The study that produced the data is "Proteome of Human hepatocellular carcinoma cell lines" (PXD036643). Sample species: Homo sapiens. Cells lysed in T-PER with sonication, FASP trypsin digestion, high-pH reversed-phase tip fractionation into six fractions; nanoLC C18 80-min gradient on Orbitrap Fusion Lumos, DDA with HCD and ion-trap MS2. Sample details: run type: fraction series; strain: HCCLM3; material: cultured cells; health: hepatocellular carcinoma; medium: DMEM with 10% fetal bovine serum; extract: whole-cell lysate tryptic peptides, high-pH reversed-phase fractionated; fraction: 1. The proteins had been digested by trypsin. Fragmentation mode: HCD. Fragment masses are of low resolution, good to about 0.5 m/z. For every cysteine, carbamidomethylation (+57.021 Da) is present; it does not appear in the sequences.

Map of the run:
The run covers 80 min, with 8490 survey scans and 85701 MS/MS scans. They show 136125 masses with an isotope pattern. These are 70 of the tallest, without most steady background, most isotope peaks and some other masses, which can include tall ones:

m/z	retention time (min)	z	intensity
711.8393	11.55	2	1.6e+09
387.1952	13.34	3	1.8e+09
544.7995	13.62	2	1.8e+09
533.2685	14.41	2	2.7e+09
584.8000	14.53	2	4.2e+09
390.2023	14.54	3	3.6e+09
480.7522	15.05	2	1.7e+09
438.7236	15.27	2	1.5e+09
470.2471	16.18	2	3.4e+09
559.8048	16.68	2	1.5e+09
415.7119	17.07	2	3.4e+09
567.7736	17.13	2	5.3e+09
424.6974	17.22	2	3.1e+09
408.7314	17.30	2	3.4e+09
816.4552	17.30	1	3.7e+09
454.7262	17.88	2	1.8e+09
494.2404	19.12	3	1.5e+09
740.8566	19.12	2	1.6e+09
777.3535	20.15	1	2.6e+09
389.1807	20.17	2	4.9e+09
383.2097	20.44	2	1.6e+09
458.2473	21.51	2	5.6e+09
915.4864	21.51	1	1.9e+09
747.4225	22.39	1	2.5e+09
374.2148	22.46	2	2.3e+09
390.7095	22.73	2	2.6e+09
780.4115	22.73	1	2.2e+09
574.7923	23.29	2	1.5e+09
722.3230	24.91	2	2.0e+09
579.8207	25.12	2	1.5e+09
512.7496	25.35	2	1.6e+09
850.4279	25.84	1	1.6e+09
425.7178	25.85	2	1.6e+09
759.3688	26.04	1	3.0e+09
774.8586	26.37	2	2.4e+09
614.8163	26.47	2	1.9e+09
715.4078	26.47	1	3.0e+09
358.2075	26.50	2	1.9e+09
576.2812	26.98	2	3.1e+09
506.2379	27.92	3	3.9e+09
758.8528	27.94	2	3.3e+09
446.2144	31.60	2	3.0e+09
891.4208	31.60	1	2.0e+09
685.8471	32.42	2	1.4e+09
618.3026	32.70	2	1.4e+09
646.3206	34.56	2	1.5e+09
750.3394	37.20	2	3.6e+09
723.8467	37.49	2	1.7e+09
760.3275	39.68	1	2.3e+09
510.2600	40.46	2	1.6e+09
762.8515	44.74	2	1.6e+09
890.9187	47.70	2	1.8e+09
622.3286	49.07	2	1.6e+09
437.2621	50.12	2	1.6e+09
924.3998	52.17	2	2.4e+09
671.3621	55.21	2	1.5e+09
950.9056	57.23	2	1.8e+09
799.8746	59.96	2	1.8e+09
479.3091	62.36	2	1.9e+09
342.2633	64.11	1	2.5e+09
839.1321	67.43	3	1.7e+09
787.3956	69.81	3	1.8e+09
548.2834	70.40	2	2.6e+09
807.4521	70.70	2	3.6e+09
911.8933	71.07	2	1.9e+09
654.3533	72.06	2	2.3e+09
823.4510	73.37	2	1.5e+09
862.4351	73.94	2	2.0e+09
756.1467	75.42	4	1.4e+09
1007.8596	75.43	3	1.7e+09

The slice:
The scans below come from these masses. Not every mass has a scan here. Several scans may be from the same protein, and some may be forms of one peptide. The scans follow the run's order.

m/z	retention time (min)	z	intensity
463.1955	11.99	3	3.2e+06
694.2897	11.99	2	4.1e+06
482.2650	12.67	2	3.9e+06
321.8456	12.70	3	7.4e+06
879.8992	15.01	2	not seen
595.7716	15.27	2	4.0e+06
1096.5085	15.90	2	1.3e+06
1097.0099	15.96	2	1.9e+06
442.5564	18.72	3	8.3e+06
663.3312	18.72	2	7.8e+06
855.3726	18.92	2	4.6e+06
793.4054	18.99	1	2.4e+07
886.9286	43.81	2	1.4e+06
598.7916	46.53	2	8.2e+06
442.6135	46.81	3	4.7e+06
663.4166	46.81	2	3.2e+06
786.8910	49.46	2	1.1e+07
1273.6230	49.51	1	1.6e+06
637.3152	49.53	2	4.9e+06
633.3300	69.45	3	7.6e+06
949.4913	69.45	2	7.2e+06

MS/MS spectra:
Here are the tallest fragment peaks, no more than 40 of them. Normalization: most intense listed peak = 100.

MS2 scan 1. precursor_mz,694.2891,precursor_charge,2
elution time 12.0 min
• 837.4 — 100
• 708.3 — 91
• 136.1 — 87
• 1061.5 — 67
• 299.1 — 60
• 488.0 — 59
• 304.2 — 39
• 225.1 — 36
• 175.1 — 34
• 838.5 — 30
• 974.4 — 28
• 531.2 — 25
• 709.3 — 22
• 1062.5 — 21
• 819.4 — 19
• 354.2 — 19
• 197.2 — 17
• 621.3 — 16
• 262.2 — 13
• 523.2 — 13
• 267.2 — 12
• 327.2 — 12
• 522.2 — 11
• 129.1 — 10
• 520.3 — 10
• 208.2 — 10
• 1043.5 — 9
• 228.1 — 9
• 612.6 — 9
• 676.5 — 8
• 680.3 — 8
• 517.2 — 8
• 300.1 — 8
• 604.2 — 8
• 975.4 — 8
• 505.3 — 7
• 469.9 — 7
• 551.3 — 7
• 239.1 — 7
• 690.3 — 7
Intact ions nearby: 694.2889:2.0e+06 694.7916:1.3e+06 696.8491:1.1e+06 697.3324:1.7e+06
Assigned peaks:
175.1 → y1
299.1 → a2
304.2 → y2
327.2 → b2
488.0 → y8 2+
520.3 → y4
522.2 → y9-H2O 2+
523.2 → a4
531.2 → y9 2+
551.3 → b4
612.6 → y10 2+
621.3 → y5
680.3 → b5
690.3 → y6-H2O
708.3 → y6
709.3 → y6 iso1
819.4 → y7-H2O
837.4 → y7
838.5 → y7 iso1
974.4 → y8
975.4 → y8 iso1
1043.5 → y9-H2O
1061.5 → y9
1062.5 → y9 iso1
Best match: YYSHESTSEER (high)

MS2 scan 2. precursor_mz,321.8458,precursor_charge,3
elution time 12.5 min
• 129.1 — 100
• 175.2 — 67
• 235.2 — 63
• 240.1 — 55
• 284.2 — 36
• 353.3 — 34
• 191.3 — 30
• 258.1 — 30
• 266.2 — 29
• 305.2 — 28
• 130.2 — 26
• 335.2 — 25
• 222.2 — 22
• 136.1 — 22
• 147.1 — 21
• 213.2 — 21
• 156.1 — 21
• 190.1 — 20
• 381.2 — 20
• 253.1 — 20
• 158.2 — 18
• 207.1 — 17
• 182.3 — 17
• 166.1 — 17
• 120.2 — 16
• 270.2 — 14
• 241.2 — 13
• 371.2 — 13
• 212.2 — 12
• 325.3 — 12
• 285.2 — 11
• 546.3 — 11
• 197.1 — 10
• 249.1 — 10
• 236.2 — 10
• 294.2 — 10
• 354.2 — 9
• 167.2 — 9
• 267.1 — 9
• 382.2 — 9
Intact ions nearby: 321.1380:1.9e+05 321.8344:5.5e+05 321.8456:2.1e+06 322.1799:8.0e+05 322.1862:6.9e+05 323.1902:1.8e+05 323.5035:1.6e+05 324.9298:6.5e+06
Assigned peaks:
129.1 → y1-H2O
147.1 → y1
191.3 → y3 2+
258.1 → b2
266.2 → y2-H2O
284.2 → y2
353.3 → b3-H2O or y6 2+
371.2 → b3
381.2 → y3
Best match: EKIPDPHK (fairly high)

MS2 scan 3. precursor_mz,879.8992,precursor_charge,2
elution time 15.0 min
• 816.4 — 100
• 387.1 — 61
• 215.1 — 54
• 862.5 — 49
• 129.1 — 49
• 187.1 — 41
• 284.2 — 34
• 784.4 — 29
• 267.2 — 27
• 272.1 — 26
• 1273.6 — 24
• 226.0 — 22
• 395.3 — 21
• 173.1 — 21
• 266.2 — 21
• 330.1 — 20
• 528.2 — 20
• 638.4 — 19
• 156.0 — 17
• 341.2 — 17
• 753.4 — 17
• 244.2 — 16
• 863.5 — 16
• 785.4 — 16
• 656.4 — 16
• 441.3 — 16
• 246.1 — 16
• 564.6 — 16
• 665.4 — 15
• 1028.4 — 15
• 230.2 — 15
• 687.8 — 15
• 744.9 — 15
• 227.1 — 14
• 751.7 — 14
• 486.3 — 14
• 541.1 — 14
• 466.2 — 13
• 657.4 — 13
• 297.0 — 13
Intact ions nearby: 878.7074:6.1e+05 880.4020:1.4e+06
Assigned peaks:
129.1 → y1-H2O
156.0 → b2-NH3
173.1 → b2
244.2 → a3
266.2 → y2-H2O
267.2 → y2-NH3
272.1 → b3
284.2 → y2
387.1 → b4
395.3 → y3-H2O
441.3 → y7-H2O 2+
486.3 → b5
528.2 → y4
638.4 → y5-H2O
656.4 → y5
784.4 → y6
785.4 → y6 iso1
1028.4 → y8
1273.6 → y10
Best match: GDVDVNMEDKKDEHK (high)

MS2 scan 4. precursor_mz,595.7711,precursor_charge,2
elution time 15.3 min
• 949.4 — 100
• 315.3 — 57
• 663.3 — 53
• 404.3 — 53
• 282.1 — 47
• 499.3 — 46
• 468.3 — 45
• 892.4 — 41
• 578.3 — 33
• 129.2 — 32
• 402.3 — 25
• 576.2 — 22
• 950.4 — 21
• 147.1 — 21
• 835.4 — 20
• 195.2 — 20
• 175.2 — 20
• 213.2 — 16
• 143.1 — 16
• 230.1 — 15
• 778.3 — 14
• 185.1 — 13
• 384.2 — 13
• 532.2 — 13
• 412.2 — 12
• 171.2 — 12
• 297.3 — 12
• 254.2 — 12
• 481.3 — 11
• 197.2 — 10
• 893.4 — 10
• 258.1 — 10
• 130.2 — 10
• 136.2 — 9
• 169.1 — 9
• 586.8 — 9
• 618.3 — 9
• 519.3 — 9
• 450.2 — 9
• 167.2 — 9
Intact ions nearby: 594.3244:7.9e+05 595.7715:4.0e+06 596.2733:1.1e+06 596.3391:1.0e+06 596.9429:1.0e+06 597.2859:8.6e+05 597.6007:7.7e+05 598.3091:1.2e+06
Assigned peaks:
129.2 → b2
175.2 → y1
404.3 → y4
519.3 → y5
576.2 → y6
586.8 → p-H2O 2+
663.3 → y7
778.3 → y8
835.4 → y9
892.4 → y10
893.4 → y10 iso1
949.4 → y11
950.4 → y11 iso1
Best match: AGLGGGDSGDGTAR (high)

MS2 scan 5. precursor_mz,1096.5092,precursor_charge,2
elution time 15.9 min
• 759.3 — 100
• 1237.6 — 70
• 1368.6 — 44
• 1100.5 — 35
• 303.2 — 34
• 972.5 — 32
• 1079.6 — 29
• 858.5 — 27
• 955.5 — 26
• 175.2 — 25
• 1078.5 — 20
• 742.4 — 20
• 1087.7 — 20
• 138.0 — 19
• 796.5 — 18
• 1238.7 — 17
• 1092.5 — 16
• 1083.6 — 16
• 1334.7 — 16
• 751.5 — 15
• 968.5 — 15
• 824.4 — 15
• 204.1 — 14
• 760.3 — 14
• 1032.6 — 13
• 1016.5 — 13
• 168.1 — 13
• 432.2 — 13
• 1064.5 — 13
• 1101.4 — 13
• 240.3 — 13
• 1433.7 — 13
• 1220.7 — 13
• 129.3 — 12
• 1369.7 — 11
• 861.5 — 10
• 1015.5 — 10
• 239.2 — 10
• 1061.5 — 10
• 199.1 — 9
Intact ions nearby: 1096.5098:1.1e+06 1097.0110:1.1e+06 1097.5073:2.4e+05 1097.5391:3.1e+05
Assigned peaks:
175.2 → y1
239.2 → b2-H2O
240.3 → b2-NH3
303.2 → y2
432.2 → y3
742.4 → y6-NH3
759.3 → y6
760.3 → y6 iso1
796.5 → a7
824.4 → b7
858.5 → y7
861.5 → y14 2+
955.5 → b8
968.5 → y16 2+
972.5 → y8
1032.6 → y17 2+
1064.5 → a9
1083.6 → y9-NH3
1087.7 → p-H2O 2+
1092.5 → b9
1100.5 → y9
1101.4 → y9 iso1
1220.7 → b10
1237.6 → y10
1238.7 → y10 iso1
1334.7 → b11
1368.6 → y11
1369.7 → y11 iso1
1433.7 → b12
Best match: KQVDSEHMHQNVPTEEQR (high)

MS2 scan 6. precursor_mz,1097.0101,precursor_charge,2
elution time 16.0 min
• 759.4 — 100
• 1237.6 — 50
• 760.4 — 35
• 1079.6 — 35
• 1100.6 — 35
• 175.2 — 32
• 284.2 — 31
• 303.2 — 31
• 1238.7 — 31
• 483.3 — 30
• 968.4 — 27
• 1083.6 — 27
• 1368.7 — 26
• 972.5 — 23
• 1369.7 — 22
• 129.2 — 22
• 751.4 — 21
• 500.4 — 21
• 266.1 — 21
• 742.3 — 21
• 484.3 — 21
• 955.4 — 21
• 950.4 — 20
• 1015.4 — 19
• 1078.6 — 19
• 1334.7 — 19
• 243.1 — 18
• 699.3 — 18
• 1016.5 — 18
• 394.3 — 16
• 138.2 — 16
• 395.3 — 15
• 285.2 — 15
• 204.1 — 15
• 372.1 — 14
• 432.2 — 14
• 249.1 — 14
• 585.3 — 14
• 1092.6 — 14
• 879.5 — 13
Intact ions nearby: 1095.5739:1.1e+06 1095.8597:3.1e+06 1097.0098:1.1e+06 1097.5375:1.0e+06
Assigned peaks:
175.2 → y1
303.2 → y2
432.2 → y3
742.3 → y6-NH3
759.4 → y6
760.4 → y6 iso1
955.4 → b8
968.4 → y16 2+
972.5 → y8
1083.6 → y9-NH3
1092.6 → b9
1100.6 → y9
1237.6 → y10
1238.7 → y10 iso1
1334.7 → b11
1368.7 → y11
1369.7 → y11 iso1
Best match: KQVDSEHMHQNVPTEEQR at M+1 (high)

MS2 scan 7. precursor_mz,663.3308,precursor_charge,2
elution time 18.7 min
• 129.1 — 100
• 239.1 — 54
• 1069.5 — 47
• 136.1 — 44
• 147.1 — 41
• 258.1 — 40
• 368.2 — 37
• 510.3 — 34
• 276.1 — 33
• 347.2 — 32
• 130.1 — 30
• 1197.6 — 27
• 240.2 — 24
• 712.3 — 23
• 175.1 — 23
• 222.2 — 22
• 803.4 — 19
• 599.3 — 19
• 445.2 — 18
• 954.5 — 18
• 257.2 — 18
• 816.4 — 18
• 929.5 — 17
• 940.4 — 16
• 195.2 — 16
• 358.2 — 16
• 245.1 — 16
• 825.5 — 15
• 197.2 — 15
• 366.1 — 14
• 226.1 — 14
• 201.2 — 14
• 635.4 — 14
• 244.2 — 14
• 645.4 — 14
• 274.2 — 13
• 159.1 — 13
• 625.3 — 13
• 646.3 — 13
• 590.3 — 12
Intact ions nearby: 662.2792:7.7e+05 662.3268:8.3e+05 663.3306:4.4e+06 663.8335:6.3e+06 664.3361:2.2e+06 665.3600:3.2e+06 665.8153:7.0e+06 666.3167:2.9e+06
Assigned peaks:
129.1 → y1-H2O
136.1 → Y immonium
147.1 → y1
239.1 → b2-H2O
257.2 → b2
258.1 → y2-H2O
276.1 → y2
347.2 → y3
510.3 → y4
590.3 → b10 2+ or y10-H2O 2+
599.3 → y10 2+
625.3 → y5
712.3 → y6
816.4 → b7
825.5 → y7
954.5 → y8
1069.5 → y9
1197.6 → y10
Best match: KKDELSDYAEK (high)

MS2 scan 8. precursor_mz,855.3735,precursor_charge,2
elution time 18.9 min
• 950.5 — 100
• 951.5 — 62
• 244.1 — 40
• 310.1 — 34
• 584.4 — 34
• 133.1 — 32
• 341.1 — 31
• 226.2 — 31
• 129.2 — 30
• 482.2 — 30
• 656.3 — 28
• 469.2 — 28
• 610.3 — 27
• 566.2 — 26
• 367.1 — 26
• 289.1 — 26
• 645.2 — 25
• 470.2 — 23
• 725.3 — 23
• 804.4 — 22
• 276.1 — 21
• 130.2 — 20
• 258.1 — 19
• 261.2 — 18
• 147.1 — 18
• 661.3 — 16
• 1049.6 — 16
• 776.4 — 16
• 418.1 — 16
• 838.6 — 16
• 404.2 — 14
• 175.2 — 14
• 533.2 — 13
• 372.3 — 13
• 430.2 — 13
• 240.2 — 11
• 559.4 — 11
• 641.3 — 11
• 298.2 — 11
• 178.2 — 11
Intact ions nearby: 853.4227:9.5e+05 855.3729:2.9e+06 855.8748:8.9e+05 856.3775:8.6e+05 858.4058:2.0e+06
Assigned peaks:
129.2 → b2
147.1 → y1
226.2 → b3-H2O
244.1 → b3
310.1 → y2
367.1 → y3
404.2 → b4
482.2 → y4
610.3 → y5
661.3 → b6
725.3 → y6
950.5 → y8
951.5 → y8 iso1
1049.6 → y9
Best match: GADCQEVPQDKDGYK (high)

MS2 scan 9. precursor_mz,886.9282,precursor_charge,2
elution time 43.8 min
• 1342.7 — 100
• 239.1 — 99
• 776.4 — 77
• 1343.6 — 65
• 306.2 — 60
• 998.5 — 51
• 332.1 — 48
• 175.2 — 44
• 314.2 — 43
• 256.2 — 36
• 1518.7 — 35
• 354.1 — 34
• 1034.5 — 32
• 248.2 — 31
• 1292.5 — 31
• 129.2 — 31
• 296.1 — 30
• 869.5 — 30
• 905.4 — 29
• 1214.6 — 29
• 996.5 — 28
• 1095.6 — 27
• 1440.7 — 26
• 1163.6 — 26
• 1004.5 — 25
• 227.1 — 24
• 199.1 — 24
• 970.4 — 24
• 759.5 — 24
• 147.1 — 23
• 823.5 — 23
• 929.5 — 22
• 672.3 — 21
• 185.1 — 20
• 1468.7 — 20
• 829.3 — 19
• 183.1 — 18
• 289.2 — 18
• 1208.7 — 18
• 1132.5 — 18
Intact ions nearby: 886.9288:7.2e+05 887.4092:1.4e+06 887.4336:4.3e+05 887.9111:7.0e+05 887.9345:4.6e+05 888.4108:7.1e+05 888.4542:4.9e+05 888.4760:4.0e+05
Assigned peaks:
129.2 → y1-H2O
147.1 → y1
199.1 → b2-H2O
248.2 → y2
314.2 → b3-H2O
332.1 → b3
672.3 → y11 2+
1004.5 → y8
1132.5 → y9
1342.7 → y11
1343.6 → y11 iso1
Best match: ESDVPLKTEEFEVTK with a sodium ion in place of a proton (+21.982 Da); the site is not settled (low)

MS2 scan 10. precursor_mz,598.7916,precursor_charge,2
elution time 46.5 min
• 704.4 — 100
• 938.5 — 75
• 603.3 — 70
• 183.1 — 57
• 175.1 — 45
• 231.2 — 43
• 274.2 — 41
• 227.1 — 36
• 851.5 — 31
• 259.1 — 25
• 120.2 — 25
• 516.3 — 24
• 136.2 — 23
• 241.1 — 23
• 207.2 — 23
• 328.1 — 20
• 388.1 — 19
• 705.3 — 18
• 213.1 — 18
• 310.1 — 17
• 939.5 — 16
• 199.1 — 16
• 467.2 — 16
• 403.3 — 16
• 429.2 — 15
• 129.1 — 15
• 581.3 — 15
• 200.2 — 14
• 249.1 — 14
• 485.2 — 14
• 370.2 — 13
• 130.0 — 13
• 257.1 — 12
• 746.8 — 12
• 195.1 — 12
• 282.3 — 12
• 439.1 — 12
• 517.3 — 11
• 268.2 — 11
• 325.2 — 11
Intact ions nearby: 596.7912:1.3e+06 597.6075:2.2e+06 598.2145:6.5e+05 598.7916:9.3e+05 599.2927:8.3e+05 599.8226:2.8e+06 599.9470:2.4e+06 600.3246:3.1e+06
Assigned peaks:
120.2 → F immonium
175.1 → y1
231.2 → a2
241.1 → b2-H2O
257.1 → y2-NH3
259.1 → b2
274.2 → y2
328.1 → b3-H2O
403.3 → y3
516.3 → y4
603.3 → y5
704.4 → y6
705.3 → y6 iso1
851.5 → y7
938.5 → y8
939.5 → y8 iso1
Best match: EESFTSLEVR (high)

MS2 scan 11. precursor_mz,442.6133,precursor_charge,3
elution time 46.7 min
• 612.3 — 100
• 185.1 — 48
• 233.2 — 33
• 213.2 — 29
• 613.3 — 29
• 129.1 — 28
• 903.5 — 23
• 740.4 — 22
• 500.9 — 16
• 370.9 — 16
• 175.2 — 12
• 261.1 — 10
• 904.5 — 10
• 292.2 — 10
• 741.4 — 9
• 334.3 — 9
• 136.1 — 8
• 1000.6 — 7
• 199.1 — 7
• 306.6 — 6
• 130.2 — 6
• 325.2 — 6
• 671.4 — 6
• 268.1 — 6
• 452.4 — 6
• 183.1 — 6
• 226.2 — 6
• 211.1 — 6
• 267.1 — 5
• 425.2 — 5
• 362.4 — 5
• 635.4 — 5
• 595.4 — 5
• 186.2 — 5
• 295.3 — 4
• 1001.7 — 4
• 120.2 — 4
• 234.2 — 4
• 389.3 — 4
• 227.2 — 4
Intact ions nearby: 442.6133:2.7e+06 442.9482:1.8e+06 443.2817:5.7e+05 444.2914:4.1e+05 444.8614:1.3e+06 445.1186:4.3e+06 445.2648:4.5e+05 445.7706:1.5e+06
Assigned peaks:
136.1 → Y immonium
175.2 → y1
185.1 → a2
213.2 → b2
306.6 → y5 2+
334.3 → y8 3+
370.9 → y6 2+
452.4 → y7 2+
500.9 → y8 2+
595.4 → y5-NH3
612.3 → y5
613.3 → y5 iso1
740.4 → y6
741.4 → y6 iso1
903.5 → y7
904.5 → y7 iso1
1000.6 → y8
1001.7 → y8 iso1
Best match: VLLPYKPQVIR (high)

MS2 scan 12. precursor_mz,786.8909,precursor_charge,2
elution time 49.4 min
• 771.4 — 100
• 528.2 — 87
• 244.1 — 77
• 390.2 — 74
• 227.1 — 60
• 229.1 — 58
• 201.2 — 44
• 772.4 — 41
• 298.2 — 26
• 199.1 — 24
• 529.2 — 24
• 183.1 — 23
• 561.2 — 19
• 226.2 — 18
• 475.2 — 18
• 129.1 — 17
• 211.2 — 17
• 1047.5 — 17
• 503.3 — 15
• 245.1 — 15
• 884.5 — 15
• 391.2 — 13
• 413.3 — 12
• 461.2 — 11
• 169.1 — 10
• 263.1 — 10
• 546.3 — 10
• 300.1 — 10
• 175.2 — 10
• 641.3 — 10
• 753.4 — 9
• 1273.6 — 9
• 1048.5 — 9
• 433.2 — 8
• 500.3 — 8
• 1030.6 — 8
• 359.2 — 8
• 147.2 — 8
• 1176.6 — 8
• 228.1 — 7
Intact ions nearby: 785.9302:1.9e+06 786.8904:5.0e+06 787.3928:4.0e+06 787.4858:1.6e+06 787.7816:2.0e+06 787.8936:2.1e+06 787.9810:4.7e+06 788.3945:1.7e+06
Assigned peaks:
129.1 → y1-H2O
147.2 → y1
201.2 → a2
211.2 → b2-H2O
226.2 → y2-H2O
227.1 → y2-NH3
229.1 → b2
244.1 → y2
300.1 → b3
359.2 → y3
561.2 → y5
753.4 → y7-H2O
771.4 → y7
772.4 → y7 iso1
884.5 → y8
1047.5 → y9
1048.5 → y9 iso1
1176.6 → y10
1273.6 → y11
Best match: VEAPEYIPISDDPK (high)

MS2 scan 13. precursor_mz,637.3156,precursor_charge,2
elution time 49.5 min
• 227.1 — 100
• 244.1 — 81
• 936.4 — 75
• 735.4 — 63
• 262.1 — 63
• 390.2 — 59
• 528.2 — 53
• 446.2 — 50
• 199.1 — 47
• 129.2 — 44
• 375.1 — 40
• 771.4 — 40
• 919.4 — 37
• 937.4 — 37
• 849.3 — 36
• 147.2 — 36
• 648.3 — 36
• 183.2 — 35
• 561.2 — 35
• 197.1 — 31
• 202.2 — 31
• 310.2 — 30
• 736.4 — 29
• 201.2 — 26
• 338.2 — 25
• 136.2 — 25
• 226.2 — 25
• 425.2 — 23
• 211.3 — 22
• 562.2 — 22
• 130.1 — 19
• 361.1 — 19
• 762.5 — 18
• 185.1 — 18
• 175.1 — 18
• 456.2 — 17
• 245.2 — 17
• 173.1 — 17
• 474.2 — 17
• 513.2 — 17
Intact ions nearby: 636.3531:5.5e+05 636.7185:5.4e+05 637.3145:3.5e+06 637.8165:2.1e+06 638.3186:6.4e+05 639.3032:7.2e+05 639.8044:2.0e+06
Compared with scan 12, this peptide measures about 299.15 Da lighter. Recurring here: that scan's y1, y2, y5 and y7.
Assigned peaks:
136.2 → Y immonium
147.2 → y1
199.1 → a2
226.2 → y2-H2O
227.1 → b2
244.1 → y2
390.2 → b3
456.2 → y4-H2O
474.2 → y4
561.2 → y5
771.4 → y7
Best match: PEYIPISDDPK (high)

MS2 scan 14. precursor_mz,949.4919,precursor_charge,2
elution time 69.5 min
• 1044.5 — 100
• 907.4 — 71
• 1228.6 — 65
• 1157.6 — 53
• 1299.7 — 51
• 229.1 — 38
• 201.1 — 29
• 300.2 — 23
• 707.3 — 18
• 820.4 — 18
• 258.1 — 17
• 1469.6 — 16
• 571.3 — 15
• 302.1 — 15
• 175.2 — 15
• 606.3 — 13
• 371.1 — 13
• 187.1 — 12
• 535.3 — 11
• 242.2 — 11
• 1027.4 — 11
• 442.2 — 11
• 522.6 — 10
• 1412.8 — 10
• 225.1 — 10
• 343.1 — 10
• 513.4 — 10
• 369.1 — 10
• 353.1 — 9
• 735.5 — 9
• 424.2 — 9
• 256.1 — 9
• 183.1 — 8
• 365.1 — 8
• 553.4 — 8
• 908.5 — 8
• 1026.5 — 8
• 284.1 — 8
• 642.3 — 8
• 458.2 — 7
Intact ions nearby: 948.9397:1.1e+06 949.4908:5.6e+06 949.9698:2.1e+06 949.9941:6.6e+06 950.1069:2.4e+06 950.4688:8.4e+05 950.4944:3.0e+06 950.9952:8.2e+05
Assigned peaks:
175.2 → y1
201.1 → a2
229.1 → b2
300.2 → b3
458.2 → a5
522.6 → y9 2+
535.3 → y4
571.3 → a6
606.3 → y5
642.3 → a7
707.3 → y6
735.5 → y14 2+
820.4 → y7
907.4 → y8
908.5 → y8 iso1
1026.5 → y9-H2O
1027.4 → y9-NH3
1044.5 → y9
1157.6 → y10
1228.6 → y11
1299.7 → y12
1412.8 → y13
1469.6 → y14
Best match: VEAEGLAALHSLTACLSR (high)

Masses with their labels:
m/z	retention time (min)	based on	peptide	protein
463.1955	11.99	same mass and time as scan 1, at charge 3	YYSHESTSEER	TBC1D16
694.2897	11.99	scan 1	YYSHESTSEER	TBC1D16
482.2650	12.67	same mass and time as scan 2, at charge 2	EKIPDPHK	FAHD1
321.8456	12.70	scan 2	EKIPDPHK	FAHD1
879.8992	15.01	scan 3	GDVDVNMEDKKDEHK	PLCG2
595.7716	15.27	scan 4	AGLGGGDSGDGTAR	RUFY1
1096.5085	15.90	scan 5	KQVDSEHMHQNVPTEEQR	ATRX
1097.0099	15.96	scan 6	KQVDSEHMHQNVPTEEQR at M+1	ATRX
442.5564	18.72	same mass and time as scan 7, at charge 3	KKDELSDYAEK	ATRX
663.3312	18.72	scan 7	KKDELSDYAEK	ATRX
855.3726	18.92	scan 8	GADCQEVPQDKDGYK	ATRX
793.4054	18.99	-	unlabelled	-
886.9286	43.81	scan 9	ESDVPLKTEEFEVTK + a sodium ion in place of a proton (+21.982 Da) (site open) (only a guess)	MYDGF, if the peptide is right
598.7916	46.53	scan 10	EESFTSLEVR	ATRX
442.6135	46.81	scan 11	VLLPYKPQVIR	MMS19
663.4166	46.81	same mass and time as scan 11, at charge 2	VLLPYKPQVIR	MMS19
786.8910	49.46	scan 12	VEAPEYIPISDDPK	KNOP1
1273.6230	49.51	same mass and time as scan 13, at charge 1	PEYIPISDDPK	KNOP1
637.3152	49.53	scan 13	PEYIPISDDPK	KNOP1
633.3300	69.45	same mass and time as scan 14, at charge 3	VEAEGLAALHSLTACLSR	MMS19
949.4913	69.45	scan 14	VEAEGLAALHSLTACLSR	MMS19

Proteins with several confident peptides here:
- Scans 5, 6, 7, 8 and 10: 4 peptides of Transcriptional regulator ATRX (ATRX, P46100). These scans cover residues 467-484, 602-616, 928-937 and 1056-1066 of its 2492 residues.
- Scans 11 and 14: 2 peptides of MMS19 nucleotide excision repair protein homolog (MMS19, Q96T76). These scans cover residues 317-334 and 988-998 of its 1030 residues.
- Scans 12 and 13: 2 peptides of Lysine-rich nucleolar protein 1 (KNOP1, Q1ED39). These scans cover residues 250-263 of its 458 residues.